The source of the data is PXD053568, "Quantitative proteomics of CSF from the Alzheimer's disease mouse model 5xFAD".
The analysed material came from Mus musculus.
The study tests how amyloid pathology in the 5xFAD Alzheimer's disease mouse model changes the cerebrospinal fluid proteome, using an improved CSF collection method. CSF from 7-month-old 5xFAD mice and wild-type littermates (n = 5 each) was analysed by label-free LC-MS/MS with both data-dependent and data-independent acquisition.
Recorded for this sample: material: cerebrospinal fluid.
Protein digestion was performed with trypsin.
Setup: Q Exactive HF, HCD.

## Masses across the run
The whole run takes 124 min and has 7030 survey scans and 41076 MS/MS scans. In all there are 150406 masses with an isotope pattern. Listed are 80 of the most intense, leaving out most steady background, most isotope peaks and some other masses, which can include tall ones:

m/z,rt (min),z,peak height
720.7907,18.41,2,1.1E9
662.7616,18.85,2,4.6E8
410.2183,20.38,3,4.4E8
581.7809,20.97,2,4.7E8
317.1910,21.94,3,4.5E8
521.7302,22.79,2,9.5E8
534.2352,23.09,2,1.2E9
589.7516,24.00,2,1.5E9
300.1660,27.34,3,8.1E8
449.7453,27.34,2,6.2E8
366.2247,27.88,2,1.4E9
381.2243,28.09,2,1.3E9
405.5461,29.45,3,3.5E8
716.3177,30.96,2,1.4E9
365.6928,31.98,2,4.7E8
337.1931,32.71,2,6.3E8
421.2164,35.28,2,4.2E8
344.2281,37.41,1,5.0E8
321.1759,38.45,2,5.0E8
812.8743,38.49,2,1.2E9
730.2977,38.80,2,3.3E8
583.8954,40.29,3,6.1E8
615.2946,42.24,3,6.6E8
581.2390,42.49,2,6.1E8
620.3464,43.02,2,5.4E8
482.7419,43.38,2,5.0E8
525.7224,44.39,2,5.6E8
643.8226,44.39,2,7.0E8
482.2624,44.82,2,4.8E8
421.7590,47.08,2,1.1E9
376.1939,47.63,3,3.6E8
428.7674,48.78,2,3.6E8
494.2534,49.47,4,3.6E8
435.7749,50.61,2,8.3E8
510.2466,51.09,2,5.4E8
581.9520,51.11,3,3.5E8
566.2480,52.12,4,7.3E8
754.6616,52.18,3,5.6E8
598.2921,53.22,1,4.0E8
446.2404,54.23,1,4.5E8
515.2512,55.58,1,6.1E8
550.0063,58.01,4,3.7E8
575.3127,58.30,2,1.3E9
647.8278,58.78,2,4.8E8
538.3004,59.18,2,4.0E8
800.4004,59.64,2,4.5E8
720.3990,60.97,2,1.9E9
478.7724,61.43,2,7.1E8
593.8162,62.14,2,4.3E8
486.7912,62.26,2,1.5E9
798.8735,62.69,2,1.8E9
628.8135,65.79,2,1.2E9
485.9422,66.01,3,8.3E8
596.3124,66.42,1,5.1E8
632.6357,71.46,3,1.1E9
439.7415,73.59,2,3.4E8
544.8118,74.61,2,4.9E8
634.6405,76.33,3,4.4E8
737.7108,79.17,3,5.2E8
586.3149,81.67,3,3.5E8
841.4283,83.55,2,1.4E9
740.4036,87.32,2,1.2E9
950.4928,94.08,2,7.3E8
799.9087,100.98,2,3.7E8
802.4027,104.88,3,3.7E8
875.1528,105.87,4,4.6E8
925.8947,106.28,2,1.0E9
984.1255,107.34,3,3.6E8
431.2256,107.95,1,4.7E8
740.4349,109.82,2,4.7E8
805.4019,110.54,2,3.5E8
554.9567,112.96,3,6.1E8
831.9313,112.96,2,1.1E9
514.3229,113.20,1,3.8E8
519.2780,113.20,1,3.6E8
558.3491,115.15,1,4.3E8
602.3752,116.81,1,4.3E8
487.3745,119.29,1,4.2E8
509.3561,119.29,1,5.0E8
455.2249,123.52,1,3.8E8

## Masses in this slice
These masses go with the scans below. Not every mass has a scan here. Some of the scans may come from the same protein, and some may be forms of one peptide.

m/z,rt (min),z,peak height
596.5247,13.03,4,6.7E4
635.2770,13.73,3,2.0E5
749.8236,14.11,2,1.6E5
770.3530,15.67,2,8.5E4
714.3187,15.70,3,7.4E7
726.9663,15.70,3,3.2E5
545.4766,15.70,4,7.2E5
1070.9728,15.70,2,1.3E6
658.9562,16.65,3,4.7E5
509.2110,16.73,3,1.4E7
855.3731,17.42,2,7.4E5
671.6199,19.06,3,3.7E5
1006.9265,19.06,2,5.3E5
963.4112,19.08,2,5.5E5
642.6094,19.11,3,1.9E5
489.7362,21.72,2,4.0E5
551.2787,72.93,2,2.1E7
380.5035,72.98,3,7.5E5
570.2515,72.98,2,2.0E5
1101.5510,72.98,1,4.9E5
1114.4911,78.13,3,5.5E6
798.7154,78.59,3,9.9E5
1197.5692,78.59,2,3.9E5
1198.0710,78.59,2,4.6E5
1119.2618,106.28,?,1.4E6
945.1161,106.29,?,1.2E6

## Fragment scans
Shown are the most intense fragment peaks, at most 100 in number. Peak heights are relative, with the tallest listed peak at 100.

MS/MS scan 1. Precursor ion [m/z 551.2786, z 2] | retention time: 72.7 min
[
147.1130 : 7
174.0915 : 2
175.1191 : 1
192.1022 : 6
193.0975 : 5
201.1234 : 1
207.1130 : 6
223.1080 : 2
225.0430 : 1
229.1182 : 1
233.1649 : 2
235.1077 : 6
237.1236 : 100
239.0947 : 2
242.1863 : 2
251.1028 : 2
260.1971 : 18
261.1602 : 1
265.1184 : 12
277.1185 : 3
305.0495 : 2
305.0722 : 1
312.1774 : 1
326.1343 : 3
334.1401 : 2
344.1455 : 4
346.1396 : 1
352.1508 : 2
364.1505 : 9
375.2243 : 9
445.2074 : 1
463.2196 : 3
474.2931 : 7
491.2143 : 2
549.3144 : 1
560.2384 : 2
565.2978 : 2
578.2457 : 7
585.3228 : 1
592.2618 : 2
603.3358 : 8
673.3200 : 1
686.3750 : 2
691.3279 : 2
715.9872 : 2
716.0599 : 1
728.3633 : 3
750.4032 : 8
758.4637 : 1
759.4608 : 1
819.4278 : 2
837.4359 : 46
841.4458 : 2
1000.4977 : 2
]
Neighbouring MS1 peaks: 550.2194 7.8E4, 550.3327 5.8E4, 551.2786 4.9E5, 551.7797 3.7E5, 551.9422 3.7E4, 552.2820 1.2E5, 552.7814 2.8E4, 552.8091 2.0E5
Interpretation: TYSFEVDLK - 99%
From: SPARC-like protein 1 (Sparcl1, P70663)
Fragment annotation: {"y1": 147.1130, "EV-CO internal": 201.1234, "SF-CO internal": 207.1130, "YS-CO internal": 223.1080, "EV internal": 229.1182, "SF internal": 235.1077, "a2": 237.1236, "y2-H2O": 242.1863, "YS internal": 251.1028, "y2": 260.1971, "b2": 265.1184, "FE internal": 277.1185, "EVD-H2O internal": 326.1343, "b3-H2O": 334.1401, "EVD internal": 344.1455, "SFE-H2O internal": 346.1396, "b3": 352.1508, "SFE internal": 364.1505, "y3": 375.2243, "SFEV internal": 463.2196, "y4": 474.2931, "FEVD internal": 491.2143, "y5-H2O": 585.3228, "y5": 603.3358, "y6": 750.4032, "y7-H2O": 819.4278, "y7": 837.4359, "y8": 1000.4977}

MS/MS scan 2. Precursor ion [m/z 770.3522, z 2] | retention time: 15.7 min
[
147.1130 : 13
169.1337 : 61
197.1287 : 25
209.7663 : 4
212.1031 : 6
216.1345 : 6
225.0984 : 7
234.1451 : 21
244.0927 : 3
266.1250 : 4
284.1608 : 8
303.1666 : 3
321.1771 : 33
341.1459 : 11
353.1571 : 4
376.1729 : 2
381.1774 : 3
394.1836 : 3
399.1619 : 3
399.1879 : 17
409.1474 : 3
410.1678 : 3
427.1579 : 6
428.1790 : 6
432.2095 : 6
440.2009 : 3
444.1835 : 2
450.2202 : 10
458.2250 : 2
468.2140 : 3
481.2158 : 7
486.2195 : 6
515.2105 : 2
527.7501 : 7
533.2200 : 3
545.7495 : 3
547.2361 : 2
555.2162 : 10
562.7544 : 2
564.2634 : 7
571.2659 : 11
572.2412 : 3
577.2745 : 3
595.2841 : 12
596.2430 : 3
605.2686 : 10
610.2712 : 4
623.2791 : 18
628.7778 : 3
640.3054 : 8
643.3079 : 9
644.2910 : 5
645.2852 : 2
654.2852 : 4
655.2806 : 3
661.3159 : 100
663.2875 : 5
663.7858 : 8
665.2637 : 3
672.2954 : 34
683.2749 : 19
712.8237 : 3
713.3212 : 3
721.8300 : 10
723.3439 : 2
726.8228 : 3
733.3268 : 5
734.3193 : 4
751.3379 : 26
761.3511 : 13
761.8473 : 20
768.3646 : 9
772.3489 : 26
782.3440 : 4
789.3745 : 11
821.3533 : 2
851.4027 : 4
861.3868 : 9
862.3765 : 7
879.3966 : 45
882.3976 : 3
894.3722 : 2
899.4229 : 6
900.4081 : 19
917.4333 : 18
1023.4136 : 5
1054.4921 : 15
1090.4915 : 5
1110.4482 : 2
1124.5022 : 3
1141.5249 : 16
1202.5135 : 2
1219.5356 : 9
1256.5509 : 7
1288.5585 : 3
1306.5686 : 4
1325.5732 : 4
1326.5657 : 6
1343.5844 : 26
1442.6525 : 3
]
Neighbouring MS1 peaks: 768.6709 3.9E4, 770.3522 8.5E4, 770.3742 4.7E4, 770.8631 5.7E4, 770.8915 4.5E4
Interpretation: PVSDSHQQPNESSK - 90%
From: SPARC-like protein 1 (Sparcl1, P70663)
Fragment annotation: {"y1": 147.1130, "a2": 169.1337, "b2": 197.1287, "PN internal": 212.1031, "y2-H2O": 216.1345, "SH internal": 225.0984, "y2": 234.1451, "NE internal": 244.0927, "HQ internal": 266.1250, "b3": 284.1608, "y3-H2O": 303.1666, "y3": 321.1771, "PNE internal": 341.1459, "SHQ internal": 353.1571, "b7++": 376.1729, "b4-H2O": 381.1774, "HQQ internal": 394.1836, "b4": 399.1879, "SDSH internal": 427.1579, "PNES internal": 428.1790, "y4-H2O": 432.2095, "b8++": 440.2009, "y4": 450.2202, "a5": 458.2250, "b5-H2O": 468.2140, "SHQQ internal": 481.2158, "b5": 486.2195, "PNESS internal": 515.2105, "y9++": 527.7501, "b10++": 545.7495, "y5-NH3": 547.2361, "y10-NH3++": 562.7544, "y5": 564.2634, "y10++": 571.2659, "a6": 595.2841, "b6-H2O": 605.2686, "b11++": 610.2712, "b6": 623.2791, "y11++": 628.7778, "y6-H2O": 643.3079, "y6-NH3": 644.2910, "y6": 661.3159, "y12-H2O++": 663.2875, "y12-NH3++": 663.7858, "y12++": 672.2954, "y13-H2O++": 712.8237, "y13-NH3++": 713.3212, "y13++": 721.8300, "a7": 723.3439, "b7-H2O": 733.3268, "b7": 751.3379, "p-H2O++": 761.3511, "p-NH3++": 761.8473, "y7-NH3": 772.3489, "y7": 789.3745, "a8": 851.4027, "b8-H2O": 861.3868, "b8-NH3": 862.3765, "b8": 879.3966, "y8-H2O": 899.4229, "y8-NH3": 900.4081, "y8": 917.4333, "y9": 1054.4921, "b10": 1090.4915, "y10-NH3": 1124.5022, "y10": 1141.5249, "b11-NH3": 1202.5135, "b11": 1219.5356, "y11": 1256.5509, "b12-H2O": 1288.5585, "b12": 1306.5686, "y12-H2O": 1325.5732, "y12-NH3": 1326.5657, "y12": 1343.5844, "y13": 1442.6525}

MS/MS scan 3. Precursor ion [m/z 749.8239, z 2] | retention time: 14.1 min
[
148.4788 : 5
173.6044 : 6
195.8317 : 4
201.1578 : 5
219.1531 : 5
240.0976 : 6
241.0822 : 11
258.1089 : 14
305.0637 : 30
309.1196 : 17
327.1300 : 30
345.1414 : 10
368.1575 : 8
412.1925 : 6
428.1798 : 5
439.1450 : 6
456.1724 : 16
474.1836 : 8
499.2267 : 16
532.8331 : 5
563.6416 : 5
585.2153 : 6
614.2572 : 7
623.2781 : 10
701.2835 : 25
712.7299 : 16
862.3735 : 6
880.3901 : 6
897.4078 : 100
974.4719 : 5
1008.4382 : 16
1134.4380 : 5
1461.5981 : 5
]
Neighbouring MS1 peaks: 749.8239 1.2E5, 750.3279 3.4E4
Interpretation: ESQEQPVSDSHQQ - 98%
From: SPARC-like protein 1 (Sparcl1, P70663)
Fragment annotation: {"y2-NH3": 258.1089, "b3-H2O": 327.1300, "b3": 345.1414, "y3": 412.1925, "b4-H2O": 456.1724, "b4": 474.1836, "y4": 499.2267, "b5-NH3": 585.2153, "y5": 614.2572, "PVSDSH internal": 623.2781, "y6": 701.2835, "y8": 897.4078, "y9-NH3": 1008.4382}

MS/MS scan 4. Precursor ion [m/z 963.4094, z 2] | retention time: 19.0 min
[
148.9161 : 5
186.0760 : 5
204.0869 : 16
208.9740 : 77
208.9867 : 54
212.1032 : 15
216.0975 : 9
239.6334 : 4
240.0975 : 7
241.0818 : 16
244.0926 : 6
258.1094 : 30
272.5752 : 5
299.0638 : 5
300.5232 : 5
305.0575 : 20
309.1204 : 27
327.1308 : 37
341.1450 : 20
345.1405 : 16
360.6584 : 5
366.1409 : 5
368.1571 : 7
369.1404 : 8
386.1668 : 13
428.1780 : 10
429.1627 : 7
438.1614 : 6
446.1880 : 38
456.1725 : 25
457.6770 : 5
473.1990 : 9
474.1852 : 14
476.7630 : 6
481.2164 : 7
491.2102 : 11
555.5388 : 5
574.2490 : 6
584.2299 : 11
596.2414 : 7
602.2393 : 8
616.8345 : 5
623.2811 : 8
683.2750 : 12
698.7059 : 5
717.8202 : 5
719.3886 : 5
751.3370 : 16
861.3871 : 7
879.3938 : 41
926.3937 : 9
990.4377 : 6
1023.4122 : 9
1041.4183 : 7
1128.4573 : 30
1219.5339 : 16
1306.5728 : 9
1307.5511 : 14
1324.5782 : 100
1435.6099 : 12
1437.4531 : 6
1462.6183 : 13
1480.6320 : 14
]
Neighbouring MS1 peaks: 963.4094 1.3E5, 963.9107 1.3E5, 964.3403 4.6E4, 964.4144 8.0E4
Relative to scan 3, the neutral mass is about 427.17 Da heavier. Recurring here: scan 3's b3 and b4. Shifted by that mass: scan 3's y4 to 926.3937 (y8 here), y5 to 1041.4183 (y9 here), y6 to 1128.4573 (y10 here), y8 to 1324.5782 (y12 here).
Interpretation: ESQEQPVSDSHQQPNES - 95%
From: SPARC-like protein 1 (Sparcl1, P70663)
Fragment annotation: {"PN internal": 212.1032, "SQ internal": 216.0975, "QE-H2O internal": 240.0975, "NE internal": 244.0926, "QE internal": 258.1094, "b3-H2O": 327.1308, "PNE internal": 341.1450, "b3": 345.1405, "QEQ-H2O internal": 368.1571, "QEQ internal": 386.1668, "y4-H2O": 428.1780, "y4-NH3": 429.1627, "y4": 446.1880, "b4-H2O": 456.1725, "SQEQ internal": 473.1990, "b4": 474.1852, "SHQQ internal": 481.2164, "y5": 574.2490, "b5-H2O": 584.2299, "b5": 602.2393, "PVSDSH internal": 623.2811, "y13-H2O++": 717.8202, "y8": 926.3937, "y9-H2O": 1023.4122, "y9": 1041.4183, "y10": 1128.4573, "y12-H2O": 1306.5728, "y12-NH3": 1307.5511, "y12": 1324.5782, "y13-NH3": 1435.6099, "b13-H2O": 1462.6183, "b13": 1480.6320}

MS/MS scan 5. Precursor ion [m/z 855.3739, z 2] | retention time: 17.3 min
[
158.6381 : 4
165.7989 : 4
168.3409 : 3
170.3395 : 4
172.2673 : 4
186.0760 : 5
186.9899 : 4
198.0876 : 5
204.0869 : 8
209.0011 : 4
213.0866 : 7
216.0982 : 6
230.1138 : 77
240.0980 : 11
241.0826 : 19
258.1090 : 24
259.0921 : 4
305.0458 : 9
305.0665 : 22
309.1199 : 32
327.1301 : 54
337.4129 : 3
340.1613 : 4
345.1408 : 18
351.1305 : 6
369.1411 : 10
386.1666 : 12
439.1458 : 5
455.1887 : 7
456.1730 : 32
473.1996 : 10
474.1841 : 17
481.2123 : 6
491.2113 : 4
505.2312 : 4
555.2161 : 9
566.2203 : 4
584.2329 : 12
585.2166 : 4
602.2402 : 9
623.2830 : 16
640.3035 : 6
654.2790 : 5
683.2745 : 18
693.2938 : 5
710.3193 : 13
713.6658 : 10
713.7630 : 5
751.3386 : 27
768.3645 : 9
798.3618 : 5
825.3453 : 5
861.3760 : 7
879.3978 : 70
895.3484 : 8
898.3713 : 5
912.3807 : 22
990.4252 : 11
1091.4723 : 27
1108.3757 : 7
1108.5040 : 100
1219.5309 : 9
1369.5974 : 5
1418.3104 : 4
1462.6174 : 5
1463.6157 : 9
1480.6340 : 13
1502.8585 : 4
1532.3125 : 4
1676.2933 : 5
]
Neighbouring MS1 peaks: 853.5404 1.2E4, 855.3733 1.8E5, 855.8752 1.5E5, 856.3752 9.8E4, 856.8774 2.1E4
Relative to scan 3, the neutral mass is about 211.10 Da heavier. Recurring here: that scan's b3 and b4. Moved by the same mass: scan 3's y3 to 623.2830 (y5 here), y4 to 710.3193 (y6 here), y5 to 825.3453 (y7 here), y6 to 912.3807 (y8 here), y8 to 1108.5040 (y10 here).
Interpretation: ESQEQPVSDSHQQPN - 75%; else EQSEQPVSDSHQQPN - 20%
The peaks leave doubt about the order of one residue pair.
From: SPARC-like protein 1 (Sparcl1, P70663), if the peptide is right
Fragment annotation (top candidate): {"SQ-H2O internal": 198.0876, "y2-NH3": 213.0866, "SQ internal": 216.0982, "y2": 230.1138, "QE-H2O internal": 240.0980, "QE internal": 258.1090, "b3-H2O": 327.1301, "y3-H2O": 340.1613, "b3": 345.1408, "QEQ internal": 386.1666, "b4-H2O": 456.1730, "SQEQ internal": 473.1996, "b4": 474.1841, "SHQQ internal": 481.2123, "b5-H2O": 584.2329, "b5-NH3": 585.2166, "b5": 602.2402, "y5": 623.2830, "y6-NH3": 693.2938, "y6": 710.3193, "b7": 798.3618, "y7": 825.3453, "y8-NH3": 895.3484, "y8": 912.3807, "y10-NH3": 1091.4723, "y10": 1108.5040, "y11-NH3": 1219.5309, "b13-H2O": 1462.6174, "b13-NH3": 1463.6157, "b13": 1480.6340}

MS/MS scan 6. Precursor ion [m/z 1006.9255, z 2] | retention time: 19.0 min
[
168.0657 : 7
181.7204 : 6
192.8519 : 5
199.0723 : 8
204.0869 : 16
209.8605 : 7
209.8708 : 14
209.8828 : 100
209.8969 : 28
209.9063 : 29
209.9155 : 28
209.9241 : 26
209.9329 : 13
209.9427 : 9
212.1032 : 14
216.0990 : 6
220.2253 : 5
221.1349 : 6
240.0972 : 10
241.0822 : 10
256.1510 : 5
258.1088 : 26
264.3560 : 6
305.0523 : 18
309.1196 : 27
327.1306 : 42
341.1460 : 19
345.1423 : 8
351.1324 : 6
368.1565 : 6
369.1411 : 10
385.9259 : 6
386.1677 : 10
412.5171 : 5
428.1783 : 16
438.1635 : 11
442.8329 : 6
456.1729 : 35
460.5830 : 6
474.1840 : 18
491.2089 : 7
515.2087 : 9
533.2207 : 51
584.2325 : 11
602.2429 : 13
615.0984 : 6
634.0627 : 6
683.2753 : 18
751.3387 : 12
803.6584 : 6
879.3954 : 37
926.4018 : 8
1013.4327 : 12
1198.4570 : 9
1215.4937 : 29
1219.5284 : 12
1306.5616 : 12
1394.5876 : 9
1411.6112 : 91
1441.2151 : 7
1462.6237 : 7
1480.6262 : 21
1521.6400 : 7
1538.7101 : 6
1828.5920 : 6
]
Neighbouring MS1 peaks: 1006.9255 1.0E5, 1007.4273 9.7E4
Relative to scan 4, this peptide measures about 87.03 Da heavier. The two peak together, so the shorter may have broken off the longer in the ion source. The peaks in common include scan 4's b3, b4, b5 and b13. Shifted by that mass: that scan's y4 to 533.2207 (y5 here), y8 to 1013.4327 (y9 here), y10 to 1215.4937 (y11 here), y12 to 1411.6112 (y13 here).
Interpretation: ESQEQPVSDSHQQPNESS - 90%
From: SPARC-like protein 1 (Sparcl1, P70663)
Fragment annotation: {"b2-H2O": 199.0723, "b3-H2O": 327.1306, "PNE internal": 341.1460, "b3": 345.1423, "QEQ-H2O internal": 368.1565, "QEQ internal": 386.1677, "PNES internal": 428.1783, "b4-H2O": 456.1729, "b4": 474.1840, "y5-H2O": 515.2087, "y5": 533.2207, "b5-H2O": 584.2325, "b5": 602.2429, "y8": 926.4018, "y9": 1013.4327, "y11-NH3": 1198.4570, "y11": 1215.4937, "y13-NH3": 1394.5876, "y13": 1411.6112, "b13-H2O": 1462.6237, "b13": 1480.6262, "y14-H2O": 1521.6400}

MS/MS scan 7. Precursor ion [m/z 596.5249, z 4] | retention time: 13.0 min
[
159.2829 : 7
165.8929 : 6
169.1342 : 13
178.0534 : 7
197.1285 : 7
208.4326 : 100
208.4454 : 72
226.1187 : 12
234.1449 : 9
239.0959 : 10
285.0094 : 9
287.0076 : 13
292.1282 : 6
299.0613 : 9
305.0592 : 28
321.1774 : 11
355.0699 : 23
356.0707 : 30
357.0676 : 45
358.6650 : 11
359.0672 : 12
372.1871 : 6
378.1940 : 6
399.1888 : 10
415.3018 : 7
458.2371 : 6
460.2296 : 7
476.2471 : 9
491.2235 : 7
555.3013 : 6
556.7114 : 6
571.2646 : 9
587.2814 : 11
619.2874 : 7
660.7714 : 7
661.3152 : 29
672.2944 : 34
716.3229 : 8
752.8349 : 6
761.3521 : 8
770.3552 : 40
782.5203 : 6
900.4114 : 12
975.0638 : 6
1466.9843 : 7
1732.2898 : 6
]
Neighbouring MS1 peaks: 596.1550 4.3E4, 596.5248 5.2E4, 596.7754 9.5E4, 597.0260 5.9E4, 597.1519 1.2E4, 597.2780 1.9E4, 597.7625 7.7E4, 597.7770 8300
Interpretation: (cam)-GKESQEQPVSDSHQQPNESSK - 25%; else GK(cam)ESQEQPVSDSHQQPNESSK - 10%; else other - 65%
The peaks do not settle the modification site.
From: SPARC-like protein 1 (Sparcl1, P70663), if the peptide is right
Fragment annotation (top candidate): {"b2-NH3": 226.1187, "y2": 234.1449, "y3": 321.1774, "b6++": 358.6650, "b3": 372.1871, "PVSD internal": 399.1888, "y10++": 571.2646, "b5": 587.2814, "y6": 661.3152, "y12++": 672.2944, "b6": 716.3229, "y14-H2O++": 761.3521, "y14++": 770.3552, "y8-NH3": 900.4114}

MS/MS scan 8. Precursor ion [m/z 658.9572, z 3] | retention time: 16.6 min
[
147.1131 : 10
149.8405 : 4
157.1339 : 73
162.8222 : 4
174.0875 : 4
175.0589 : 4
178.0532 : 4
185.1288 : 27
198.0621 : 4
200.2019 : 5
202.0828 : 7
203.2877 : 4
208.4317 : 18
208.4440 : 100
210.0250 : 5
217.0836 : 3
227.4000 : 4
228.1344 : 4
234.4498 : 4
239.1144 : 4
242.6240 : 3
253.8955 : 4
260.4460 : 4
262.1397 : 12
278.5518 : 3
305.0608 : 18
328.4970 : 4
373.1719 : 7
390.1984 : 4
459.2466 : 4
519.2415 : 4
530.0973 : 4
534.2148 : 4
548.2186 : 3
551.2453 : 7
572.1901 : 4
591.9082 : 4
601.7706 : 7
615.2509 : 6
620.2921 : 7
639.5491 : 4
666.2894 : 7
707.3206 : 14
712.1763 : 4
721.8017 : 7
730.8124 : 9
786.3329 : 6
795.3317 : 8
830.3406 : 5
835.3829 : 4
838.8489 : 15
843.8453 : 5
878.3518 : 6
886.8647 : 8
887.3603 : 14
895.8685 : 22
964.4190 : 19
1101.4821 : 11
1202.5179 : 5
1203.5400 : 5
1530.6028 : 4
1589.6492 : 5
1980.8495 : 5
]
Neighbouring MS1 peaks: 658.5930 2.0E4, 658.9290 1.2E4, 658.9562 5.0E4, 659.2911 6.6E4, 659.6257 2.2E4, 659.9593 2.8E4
Interpretation: ALNSEEETHEQSTEQDK - 99%
From: SPARC-like protein 1 (Sparcl1, P70663)
Fragment annotation: {"y1": 147.1131, "a2": 157.1339, "NS-CO internal": 174.0875, "b2": 185.1288, "NS internal": 202.0828, "SE internal": 217.0836, "LN internal": 228.1344, "TH internal": 239.1144, "y2": 262.1397, "y3-NH3": 373.1719, "y3": 390.1984, "y4": 519.2415, "y9++": 551.2453, "y10++": 601.7706, "y5": 620.2921, "y11++": 666.2894, "y6": 707.3206, "y12-H2O++": 721.8017, "y12++": 730.8124, "y13-H2O++": 786.3329, "y13++": 795.3317, "y14-NH3++": 830.3406, "y7": 835.3829, "y14++": 838.8489, "y15-H2O++": 886.8647, "y15-NH3++": 887.3603, "y15++": 895.8685, "y8": 964.4190, "y9": 1101.4821, "y13": 1589.6492}

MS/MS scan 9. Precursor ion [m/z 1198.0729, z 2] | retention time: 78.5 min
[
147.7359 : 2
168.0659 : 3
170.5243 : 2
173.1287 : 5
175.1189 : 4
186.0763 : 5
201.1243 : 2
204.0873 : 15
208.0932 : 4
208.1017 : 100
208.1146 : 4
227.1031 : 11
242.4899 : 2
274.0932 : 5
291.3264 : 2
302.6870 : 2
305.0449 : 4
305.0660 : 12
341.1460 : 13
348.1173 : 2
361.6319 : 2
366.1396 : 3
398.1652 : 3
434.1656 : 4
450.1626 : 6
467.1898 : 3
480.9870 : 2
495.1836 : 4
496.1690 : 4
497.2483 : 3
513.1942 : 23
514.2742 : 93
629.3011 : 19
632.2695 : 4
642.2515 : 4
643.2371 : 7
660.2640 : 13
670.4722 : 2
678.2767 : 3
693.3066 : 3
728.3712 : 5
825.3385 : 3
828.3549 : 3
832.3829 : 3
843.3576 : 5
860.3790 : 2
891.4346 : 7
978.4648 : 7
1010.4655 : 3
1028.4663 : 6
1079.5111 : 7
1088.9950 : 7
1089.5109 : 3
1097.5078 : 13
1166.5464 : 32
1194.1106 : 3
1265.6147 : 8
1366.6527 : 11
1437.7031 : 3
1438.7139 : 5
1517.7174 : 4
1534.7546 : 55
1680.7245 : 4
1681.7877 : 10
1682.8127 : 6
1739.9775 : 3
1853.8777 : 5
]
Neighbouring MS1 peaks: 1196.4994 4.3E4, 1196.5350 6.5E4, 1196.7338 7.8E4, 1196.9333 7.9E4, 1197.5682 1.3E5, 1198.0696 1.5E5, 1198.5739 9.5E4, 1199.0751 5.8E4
Interpretation: SLPENGDFPATVSTSYVDPNQR with an M+1 precursor - 99%
From: SPARC-like protein 1 (Sparcl1, P70663)
Fragment annotation: {"a2": 173.1287, "y1": 175.1189, "b2": 201.1243, "PE internal": 227.1031, "PEN internal": 341.1460, "PENG internal": 398.1652, "NGDF internal": 434.1656, "y4-NH3": 497.2483, "PENGD internal": 513.1942, "y4": 514.2742, "y5": 629.3011, "PENGDF internal": 660.2640, "y6": 728.3712, "a8": 832.3829, "b8-NH3": 843.3576, "b8": 860.3790, "y7": 891.4346, "y8": 978.4648, "b10-H2O": 1010.4655, "b10": 1028.4663, "y9": 1079.5111, "y20-NH3++": 1088.9950, "y20++": 1097.5078, "y10": 1166.5464, "y11": 1265.6147, "y12": 1366.6527, "y13": 1437.7031, "y13 13C": 1438.7139, "y14-NH3": 1517.7174, "y14": 1534.7546, "y17": 1853.8777}

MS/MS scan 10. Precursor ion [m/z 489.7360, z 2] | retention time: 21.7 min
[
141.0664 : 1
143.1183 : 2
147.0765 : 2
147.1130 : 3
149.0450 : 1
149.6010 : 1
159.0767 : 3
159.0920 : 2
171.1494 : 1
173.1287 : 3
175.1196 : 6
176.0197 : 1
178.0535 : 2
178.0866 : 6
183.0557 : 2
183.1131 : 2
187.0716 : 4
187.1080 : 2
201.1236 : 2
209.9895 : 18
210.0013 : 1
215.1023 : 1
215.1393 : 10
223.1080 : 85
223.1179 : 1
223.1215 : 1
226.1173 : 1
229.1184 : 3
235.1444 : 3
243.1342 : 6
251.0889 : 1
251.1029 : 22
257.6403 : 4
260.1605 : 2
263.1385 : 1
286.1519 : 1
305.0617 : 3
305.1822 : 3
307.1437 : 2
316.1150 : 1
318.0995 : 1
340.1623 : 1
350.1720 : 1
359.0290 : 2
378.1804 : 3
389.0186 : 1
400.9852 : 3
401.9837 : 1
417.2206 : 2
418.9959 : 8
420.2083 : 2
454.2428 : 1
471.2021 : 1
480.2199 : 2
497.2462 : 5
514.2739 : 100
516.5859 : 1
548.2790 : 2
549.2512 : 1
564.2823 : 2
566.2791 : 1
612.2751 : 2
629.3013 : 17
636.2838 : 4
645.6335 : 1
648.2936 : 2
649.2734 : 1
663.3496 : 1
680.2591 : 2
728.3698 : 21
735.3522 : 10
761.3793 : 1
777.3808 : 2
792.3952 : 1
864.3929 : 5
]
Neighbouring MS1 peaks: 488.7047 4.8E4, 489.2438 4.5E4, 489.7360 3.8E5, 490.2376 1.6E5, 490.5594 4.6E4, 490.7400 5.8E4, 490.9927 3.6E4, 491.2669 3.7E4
Interpretation: SYVDPNQR - 98%
From: SPARC-like protein 1 (Sparcl1, P70663)
Fragment annotation: {"y1": 175.1196, "VD-CO internal": 187.1080, "VD internal": 215.1023, "a2": 223.1080, "YV-CO internal": 235.1444, "b2": 251.1029, "y4++": 257.6403, "YV internal": 263.1385, "y2-NH3": 286.1519, "PNQ internal": 340.1623, "b3": 350.1720, "y3": 417.2206, "y4-NH3": 497.2462, "y4": 514.2739, "y5-NH3": 612.2751, "y5": 629.3013, "y6": 728.3698}

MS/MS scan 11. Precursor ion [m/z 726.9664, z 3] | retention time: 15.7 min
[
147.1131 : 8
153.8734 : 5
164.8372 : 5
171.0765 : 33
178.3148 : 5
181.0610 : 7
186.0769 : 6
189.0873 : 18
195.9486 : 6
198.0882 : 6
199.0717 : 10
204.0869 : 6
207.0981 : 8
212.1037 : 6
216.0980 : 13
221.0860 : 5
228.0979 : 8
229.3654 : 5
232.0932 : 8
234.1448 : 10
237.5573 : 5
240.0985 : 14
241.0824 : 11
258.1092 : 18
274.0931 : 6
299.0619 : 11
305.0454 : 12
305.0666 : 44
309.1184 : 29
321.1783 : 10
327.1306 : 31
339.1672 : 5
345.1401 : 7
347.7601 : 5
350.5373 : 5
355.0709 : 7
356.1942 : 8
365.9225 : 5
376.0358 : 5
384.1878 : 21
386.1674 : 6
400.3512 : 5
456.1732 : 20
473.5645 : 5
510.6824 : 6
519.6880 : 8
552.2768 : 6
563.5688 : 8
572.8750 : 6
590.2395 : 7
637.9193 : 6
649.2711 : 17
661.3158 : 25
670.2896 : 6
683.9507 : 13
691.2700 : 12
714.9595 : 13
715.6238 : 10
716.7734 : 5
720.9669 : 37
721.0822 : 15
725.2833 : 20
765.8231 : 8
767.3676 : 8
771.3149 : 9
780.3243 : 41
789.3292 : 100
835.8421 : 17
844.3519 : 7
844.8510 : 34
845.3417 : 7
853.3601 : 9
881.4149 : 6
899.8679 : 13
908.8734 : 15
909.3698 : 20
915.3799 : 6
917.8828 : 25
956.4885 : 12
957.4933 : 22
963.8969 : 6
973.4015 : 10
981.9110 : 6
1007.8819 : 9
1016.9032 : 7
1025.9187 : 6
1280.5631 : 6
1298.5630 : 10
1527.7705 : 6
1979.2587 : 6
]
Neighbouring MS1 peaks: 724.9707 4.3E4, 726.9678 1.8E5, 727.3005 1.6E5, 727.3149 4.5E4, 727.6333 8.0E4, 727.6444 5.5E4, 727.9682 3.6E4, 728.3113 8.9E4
Against scan 2, this peptide measures about 639.19 Da heavier. The two peak together, so the shorter may have broken off the longer in the ion source. Recurring here: scan 2's y1, y2, y3 and y6.
Interpretation: ESQEQPVSDSHQQPNESSK + a calcium ion in place of two protons (+37.947 Da) (site open) - 90%
From: SPARC-like protein 1 (Sparcl1, P70663)
Fragment annotation: {"y1": 147.1131, "a2": 189.0873, "SQ-H2O internal": 198.0882, "b2-H2O": 199.0717, "PN internal": 212.1037, "SQ internal": 216.0980, "y2": 234.1448, "QE-H2O internal": 240.0985, "QE internal": 258.1092, "y3": 321.1783, "b3-H2O": 327.1306, "b3": 345.1401, "QEQ internal": 386.1674, "b4-H2O": 456.1732, "y6": 661.3158, "y18+++": 683.9507, "y12++": 691.2700, "p-H2O+++": 720.9669, "y14-H2O++": 780.3243, "y14++": 789.3292, "y15-H2O++": 844.3519, "y15-NH3++": 844.8510, "y15++": 853.3601, "y16-H2O++": 908.8734, "y16-NH3++": 909.3698, "y16++": 917.8828, "y17-NH3++": 973.4015, "y17++": 981.9110, "b18-H2O++": 1007.8819, "b18++": 1016.9032}

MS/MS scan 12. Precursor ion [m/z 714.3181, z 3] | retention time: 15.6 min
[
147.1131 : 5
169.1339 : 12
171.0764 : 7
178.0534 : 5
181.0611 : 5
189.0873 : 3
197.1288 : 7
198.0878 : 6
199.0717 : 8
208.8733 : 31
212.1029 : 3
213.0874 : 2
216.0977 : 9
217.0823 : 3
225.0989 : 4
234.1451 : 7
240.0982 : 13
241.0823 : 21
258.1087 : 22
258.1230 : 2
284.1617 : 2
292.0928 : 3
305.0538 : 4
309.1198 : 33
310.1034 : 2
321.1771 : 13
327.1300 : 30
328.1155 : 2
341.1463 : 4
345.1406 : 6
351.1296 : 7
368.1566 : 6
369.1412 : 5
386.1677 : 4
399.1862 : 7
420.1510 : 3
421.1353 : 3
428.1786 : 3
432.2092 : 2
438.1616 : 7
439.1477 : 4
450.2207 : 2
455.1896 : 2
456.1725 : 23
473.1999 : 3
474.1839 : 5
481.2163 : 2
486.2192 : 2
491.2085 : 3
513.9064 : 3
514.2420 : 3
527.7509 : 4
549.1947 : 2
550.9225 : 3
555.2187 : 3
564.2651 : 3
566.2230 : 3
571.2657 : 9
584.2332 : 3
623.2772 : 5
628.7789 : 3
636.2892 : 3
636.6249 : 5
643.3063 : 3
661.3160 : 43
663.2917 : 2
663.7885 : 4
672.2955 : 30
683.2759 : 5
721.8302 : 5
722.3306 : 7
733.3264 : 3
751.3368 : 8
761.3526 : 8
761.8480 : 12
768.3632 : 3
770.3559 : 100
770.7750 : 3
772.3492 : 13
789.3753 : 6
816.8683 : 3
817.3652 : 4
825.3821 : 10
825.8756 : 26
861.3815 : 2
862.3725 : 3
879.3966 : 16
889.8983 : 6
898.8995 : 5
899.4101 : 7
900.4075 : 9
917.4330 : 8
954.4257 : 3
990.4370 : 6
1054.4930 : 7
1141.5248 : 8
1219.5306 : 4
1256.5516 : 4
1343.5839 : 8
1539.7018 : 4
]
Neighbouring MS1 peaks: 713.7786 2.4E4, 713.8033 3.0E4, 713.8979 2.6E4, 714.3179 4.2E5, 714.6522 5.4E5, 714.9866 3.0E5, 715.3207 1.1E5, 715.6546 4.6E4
Against scan 11, the neutral mass is about 37.94 Da lighter. The peaks in common include scan 11's b3, y1, y2, y3 and y6. Moved by the same mass, divided by the ion's charge: that scan's y12++ to 672.2955, y14++ to 770.3559, y16++ to 898.8995.
Interpretation: ESQEQPVSDSHQQPNESSK - 99%
From: SPARC-like protein 1 (Sparcl1, P70663)
Fragment annotation: {"y1": 147.1131, "PV-CO internal": 169.1339, "a2": 189.0873, "PV internal": 197.1288, "SQ-H2O internal": 198.0878, "b2-H2O": 199.0717, "PN internal": 212.1029, "SQ internal": 216.0977, "b2": 217.0823, "SH internal": 225.0989, "y2": 234.1451, "QE-H2O internal": 240.0982, "QE internal": 258.1087, "PVS internal": 284.1617, "y3": 321.1771, "b3-H2O": 327.1300, "b3-NH3": 328.1155, "PNE internal": 341.1463, "b3": 345.1406, "QEQ-H2O internal": 368.1566, "QEQ internal": 386.1677, "PVSD internal": 399.1862, "PNES internal": 428.1786, "y4-H2O": 432.2092, "y4": 450.2207, "b4-H2O": 456.1725, "SQEQ internal": 473.1999, "b4": 474.1839, "SHQQ internal": 481.2163, "PVSDS internal": 486.2192, "y9++": 527.7509, "y5": 564.2651, "y10++": 571.2657, "b5-H2O": 584.2332, "PVSDSH internal": 623.2772, "y11++": 628.7789, "y6-H2O": 643.3063, "y6": 661.3160, "y12-H2O++": 663.2917, "y12-NH3++": 663.7885, "y12++": 672.2955, "y13++": 721.8302, "y13++ 13C": 722.3306, "y14-H2O++": 761.3526, "y14-NH3++": 761.8480, "y14++": 770.3559, "y7-NH3": 772.3492, "y7": 789.3753, "y15-H2O++": 825.3821, "y15-NH3++": 825.8756, "y16-H2O++": 889.8983, "y16++": 898.8995, "y8-NH3": 900.4075, "y8": 917.4330, "y17-NH3++": 954.4257, "y9": 1054.4930, "y10": 1141.5248, "y11": 1256.5516, "y12": 1343.5839, "y14": 1539.7018}

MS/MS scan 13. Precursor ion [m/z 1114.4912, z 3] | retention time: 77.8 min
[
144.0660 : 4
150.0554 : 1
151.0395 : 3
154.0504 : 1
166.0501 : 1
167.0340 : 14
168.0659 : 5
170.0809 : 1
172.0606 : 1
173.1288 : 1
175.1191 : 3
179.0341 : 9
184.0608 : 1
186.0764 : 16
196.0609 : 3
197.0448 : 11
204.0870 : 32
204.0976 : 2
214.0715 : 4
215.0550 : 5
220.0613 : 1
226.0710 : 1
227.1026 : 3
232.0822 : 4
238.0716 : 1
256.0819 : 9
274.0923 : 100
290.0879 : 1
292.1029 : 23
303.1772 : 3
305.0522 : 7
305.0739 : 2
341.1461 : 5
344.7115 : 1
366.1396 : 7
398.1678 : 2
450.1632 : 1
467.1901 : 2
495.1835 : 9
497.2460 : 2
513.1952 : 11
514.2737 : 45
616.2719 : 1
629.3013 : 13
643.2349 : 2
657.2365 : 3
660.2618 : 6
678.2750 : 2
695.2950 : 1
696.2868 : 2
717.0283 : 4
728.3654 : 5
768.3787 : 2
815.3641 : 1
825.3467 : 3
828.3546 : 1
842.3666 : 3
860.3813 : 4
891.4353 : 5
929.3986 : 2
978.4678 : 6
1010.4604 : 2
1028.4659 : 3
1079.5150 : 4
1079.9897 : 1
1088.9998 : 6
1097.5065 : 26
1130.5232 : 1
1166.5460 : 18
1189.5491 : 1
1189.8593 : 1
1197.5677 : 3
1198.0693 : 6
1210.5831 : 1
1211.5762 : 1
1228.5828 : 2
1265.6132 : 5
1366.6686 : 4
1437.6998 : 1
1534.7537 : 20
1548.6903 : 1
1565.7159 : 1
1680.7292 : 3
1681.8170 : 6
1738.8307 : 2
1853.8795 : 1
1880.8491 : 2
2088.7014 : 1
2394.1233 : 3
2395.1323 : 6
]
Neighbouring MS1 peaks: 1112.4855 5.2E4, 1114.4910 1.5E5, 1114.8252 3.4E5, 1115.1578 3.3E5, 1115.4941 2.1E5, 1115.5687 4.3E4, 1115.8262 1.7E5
Interpretation: SLPENGDFPATVSTSYVDPNQR and O-linked sugar of composition HexNAc1Hex1NeuAc2 (+947.323 Da), position not fixed by the fragments - 90%
From: SPARC-like protein 1 (Sparcl1, P70663)
Fragment annotation: {"HexNAc fragment oxonium": 144.0660, "HexNAc-2H2O oxonium": 168.0659, "a2": 173.1288, "y1": 175.1191, "HexNAc-H2O oxonium": 186.0764, "HexNAc oxonium": 204.0870, "PE internal": 227.1026, "NeuAc-H2O oxonium": 274.0923, "NeuAc oxonium": 292.1029, "y2": 303.1772, "PEN internal": 341.1461, "HexHexNAc oxonium": 366.1396, "PENG internal": 398.1678, "y4-NH3": 497.2460, "PENGD internal": 513.1952, "y4": 514.2737, "y5": 629.3013, "HexHexNAcNeuAc oxonium": 657.2365, "PENGDF internal": 660.2618, "b7-H2O": 695.2950, "b7-NH3": 696.2868, "y6": 728.3654, "b8-H2O": 842.3666, "b8": 860.3813, "y7": 891.4353, "y8": 978.4678, "b10-H2O": 1010.4604, "b10": 1028.4659, "y9": 1079.5150, "y20-NH3++": 1088.9998, "y20++": 1097.5065, "y10": 1166.5460, "Y0++": 1197.5677, "Y0++ 13C": 1198.0693, "b12-H2O": 1210.5831, "b12-H2O 13C": 1211.5762, "b12": 1228.5828, "y11": 1265.6132, "y12": 1366.6686, "y13": 1437.6998, "y14": 1534.7537, "y15": 1681.8170, "y17": 1853.8795, "b18": 1880.8491, "Y0": 2394.1233, "Y0 13C": 2395.1323}

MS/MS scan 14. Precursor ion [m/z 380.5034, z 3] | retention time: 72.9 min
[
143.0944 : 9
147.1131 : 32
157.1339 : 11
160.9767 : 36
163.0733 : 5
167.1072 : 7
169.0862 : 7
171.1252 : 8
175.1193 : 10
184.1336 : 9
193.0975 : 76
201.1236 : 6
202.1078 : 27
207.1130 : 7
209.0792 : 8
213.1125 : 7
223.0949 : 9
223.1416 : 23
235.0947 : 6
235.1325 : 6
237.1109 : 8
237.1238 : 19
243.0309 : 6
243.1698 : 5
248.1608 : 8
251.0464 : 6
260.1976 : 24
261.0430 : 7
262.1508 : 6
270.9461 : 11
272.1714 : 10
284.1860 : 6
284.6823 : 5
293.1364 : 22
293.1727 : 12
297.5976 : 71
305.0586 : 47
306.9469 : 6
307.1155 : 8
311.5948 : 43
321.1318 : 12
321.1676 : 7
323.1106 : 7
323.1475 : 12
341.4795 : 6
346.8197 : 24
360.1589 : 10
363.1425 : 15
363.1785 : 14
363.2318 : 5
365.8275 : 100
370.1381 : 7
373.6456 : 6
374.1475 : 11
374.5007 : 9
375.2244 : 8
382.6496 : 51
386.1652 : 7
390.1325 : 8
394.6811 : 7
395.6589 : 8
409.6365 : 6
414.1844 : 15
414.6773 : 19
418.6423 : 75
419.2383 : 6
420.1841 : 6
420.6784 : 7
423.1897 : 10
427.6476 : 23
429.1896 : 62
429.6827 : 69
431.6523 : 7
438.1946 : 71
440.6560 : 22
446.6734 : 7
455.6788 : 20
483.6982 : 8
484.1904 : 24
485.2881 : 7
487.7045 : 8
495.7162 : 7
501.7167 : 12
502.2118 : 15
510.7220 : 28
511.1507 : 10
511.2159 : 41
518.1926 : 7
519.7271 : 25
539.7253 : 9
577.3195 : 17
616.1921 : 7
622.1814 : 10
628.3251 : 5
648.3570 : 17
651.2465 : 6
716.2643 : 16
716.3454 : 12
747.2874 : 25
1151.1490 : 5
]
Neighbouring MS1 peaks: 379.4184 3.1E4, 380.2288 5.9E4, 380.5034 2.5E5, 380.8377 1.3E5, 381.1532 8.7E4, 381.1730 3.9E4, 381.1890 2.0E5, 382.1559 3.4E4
Compared with scan 1, this peptide measures about 37.95 Da heavier. The peaks in common include that scan's y1, y2 and y3.
Interpretation: TYSFEVDLK, carrying a calcium ion in place of two protons (+37.947 Da) at an undetermined site - 90%
From: SPARC-like protein 1 (Sparcl1, P70663)
Fragment annotation: {"y1": 147.1131, "a2": 237.1238, "y2-NH3": 243.1698, "y2": 260.1976, "y8+++": 346.8197, "p-H2O+++": 374.5007, "y3": 375.2244, "y6-NH3++": 386.1652, "y6++": 394.6811, "y7-H2O++": 429.1896, "y7-NH3++": 429.6827, "y7++": 438.1946, "y8-H2O++": 510.7220, "y8-NH3++": 511.2159, "y8++": 519.7271}

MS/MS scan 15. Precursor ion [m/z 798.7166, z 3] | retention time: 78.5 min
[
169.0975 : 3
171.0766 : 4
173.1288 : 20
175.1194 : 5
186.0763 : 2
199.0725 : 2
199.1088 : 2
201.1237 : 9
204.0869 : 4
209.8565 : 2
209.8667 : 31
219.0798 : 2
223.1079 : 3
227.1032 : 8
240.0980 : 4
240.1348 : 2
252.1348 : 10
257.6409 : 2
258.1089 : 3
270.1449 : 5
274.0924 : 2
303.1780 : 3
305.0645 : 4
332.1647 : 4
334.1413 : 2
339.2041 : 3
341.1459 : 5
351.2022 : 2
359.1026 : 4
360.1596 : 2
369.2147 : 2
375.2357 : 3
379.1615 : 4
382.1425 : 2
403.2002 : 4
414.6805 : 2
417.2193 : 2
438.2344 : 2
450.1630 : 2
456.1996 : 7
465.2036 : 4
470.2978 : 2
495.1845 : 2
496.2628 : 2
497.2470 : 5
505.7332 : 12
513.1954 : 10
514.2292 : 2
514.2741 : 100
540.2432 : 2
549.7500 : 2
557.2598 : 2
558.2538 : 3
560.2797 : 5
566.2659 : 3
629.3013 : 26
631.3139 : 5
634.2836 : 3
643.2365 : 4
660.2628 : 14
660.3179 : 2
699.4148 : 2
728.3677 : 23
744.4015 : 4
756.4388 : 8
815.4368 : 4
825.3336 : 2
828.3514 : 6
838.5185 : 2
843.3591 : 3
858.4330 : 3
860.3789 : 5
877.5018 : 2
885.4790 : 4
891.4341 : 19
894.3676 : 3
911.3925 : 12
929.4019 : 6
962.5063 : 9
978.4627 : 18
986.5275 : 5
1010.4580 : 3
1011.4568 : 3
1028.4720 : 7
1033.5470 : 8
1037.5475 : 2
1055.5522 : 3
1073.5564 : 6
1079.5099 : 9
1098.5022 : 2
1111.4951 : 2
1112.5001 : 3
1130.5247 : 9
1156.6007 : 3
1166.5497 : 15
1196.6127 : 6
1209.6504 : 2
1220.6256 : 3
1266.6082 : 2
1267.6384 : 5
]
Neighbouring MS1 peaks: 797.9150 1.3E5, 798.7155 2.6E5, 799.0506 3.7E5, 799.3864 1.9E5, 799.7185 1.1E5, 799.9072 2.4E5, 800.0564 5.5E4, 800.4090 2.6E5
Against scan 10, the neutral mass is about 1415.67 Da heavier. Shared peaks include that scan's y1, y3, y4, y4++, y5 and y6.
Interpretation: SLPENGDFPATVSTSYVDPNQR - 99%
From: SPARC-like protein 1 (Sparcl1, P70663)
Fragment annotation: {"PA internal": 169.0975, "a2": 173.1288, "y1": 175.1194, "PE-CO internal": 199.1088, "b2": 201.1237, "PE internal": 227.1032, "PAT-H2O internal": 252.1348, "y4++": 257.6409, "PAT internal": 270.1449, "y2": 303.1780, "PEN internal": 341.1459, "PATV internal": 369.2147, "y3": 417.2193, "y4-H2O": 496.2628, "y4-NH3": 497.2470, "PENGD internal": 513.1954, "y4": 514.2741, "y5": 629.3013, "PENGDF internal": 660.2628, "y6": 728.3677, "b8-NH3": 843.3591, "b8": 860.3789, "y7": 891.4341, "y8": 978.4627, "b10-H2O": 1010.4580, "b10": 1028.4720, "y9": 1079.5099, "b11-NH3": 1112.5001, "y10": 1166.5497}

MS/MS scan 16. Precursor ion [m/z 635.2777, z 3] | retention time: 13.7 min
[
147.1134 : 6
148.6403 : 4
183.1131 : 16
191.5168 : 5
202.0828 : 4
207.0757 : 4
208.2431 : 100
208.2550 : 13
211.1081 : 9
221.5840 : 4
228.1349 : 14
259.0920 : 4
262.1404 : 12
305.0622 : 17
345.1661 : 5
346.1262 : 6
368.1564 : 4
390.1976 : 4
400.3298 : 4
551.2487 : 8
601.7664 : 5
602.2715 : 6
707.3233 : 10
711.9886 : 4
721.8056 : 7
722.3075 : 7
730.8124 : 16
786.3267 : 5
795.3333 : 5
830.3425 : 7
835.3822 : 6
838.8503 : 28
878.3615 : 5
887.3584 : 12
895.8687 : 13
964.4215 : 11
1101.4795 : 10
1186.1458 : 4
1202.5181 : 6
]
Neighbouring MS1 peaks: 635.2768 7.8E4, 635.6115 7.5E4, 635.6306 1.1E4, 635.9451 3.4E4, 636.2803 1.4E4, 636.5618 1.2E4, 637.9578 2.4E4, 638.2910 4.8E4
Against scan 8, the neutral mass is about 71.04 Da lighter. Recurring here: that scan's y8, y9, y9++, y10++, y12++, y13++, y14++ and y15++.
Interpretation: LNSEEETHEQSTEQDK - 99%
From: SPARC-like protein 1 (Sparcl1, P70663)
Fragment annotation: {"y1": 147.1134, "NS internal": 202.0828, "b2-NH3": 211.1081, "b2": 228.1349, "EE internal": 259.0920, "y2": 262.1404, "SEE internal": 346.1262, "ETH internal": 368.1564, "y3": 390.1976, "y9++": 551.2487, "y10++": 601.7664, "y10++ 13C": 602.2715, "y6": 707.3233, "y12-H2O++": 721.8056, "y12-NH3++": 722.3075, "y12++": 730.8124, "y13++": 795.3333, "y14-NH3++": 830.3425, "y7": 835.3822, "y14++": 838.8503, "y15-NH3++": 887.3584, "y15++": 895.8687, "y8": 964.4215, "y9": 1101.4795}

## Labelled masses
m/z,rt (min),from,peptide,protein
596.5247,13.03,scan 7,(cam)-GKESQEQPVSDSHQQPNESSK (only a guess),"Sparcl1, if the peptide is right"
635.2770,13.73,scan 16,LNSEEETHEQSTEQDK,Sparcl1
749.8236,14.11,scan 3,ESQEQPVSDSHQQ,Sparcl1
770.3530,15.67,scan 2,PVSDSHQQPNESSK,Sparcl1
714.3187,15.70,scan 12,ESQEQPVSDSHQQPNESSK,Sparcl1
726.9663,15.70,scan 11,"ESQEQPVSDSHQQPNESSK plus a calcium ion in place of two protons (+37.947 Da), site not determined",Sparcl1
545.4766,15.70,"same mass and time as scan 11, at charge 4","ESQEQPVSDSHQQPNESSK and a calcium ion in place of two protons (+37.947 Da), position not fixed by the fragments",Sparcl1
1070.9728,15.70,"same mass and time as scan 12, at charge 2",ESQEQPVSDSHQQPNESSK,Sparcl1
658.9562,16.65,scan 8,ALNSEEETHEQSTEQDK,Sparcl1
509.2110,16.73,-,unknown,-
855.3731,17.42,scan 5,ESQEQPVSDSHQQPN (uncertain),"Sparcl1, if the peptide is right"
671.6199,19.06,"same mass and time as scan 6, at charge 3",ESQEQPVSDSHQQPNESS,Sparcl1
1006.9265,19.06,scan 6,ESQEQPVSDSHQQPNESS,Sparcl1
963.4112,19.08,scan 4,ESQEQPVSDSHQQPNES,Sparcl1
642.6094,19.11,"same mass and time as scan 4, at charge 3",ESQEQPVSDSHQQPNES,Sparcl1
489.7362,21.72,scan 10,SYVDPNQR,Sparcl1
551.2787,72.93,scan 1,TYSFEVDLK,Sparcl1
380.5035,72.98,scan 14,"TYSFEVDLK and a calcium ion in place of two protons (+37.947 Da), position not fixed by the fragments",Sparcl1
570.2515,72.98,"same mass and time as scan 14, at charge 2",TYSFEVDLK with a calcium ion in place of two protons (+37.947 Da); the site is not settled,Sparcl1
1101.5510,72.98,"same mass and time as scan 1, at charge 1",TYSFEVDLK,Sparcl1
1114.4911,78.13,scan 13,SLPENGDFPATVSTSYVDPNQR with O-linked sugar of composition HexNAc1Hex1NeuAc2 (+947.323 Da) (unlocalised),Sparcl1
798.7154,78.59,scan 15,SLPENGDFPATVSTSYVDPNQR,Sparcl1
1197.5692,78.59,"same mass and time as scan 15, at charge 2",SLPENGDFPATVSTSYVDPNQR,Sparcl1
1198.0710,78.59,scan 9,SLPENGDFPATVSTSYVDPNQR with an M+1 precursor,Sparcl1
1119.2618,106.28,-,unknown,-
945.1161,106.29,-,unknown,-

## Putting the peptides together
- Scans 1, 2, 3, 4, 6, 8, 9, 10, 11, 12, 13, 14, 15 and 16: 10 peptides of SPARC-like protein 1 (Sparcl1, P70663). These scans cover residues 67-92, 125-146 and 154-172 of its 650 residues. Scans 5 and 7 may belong here too.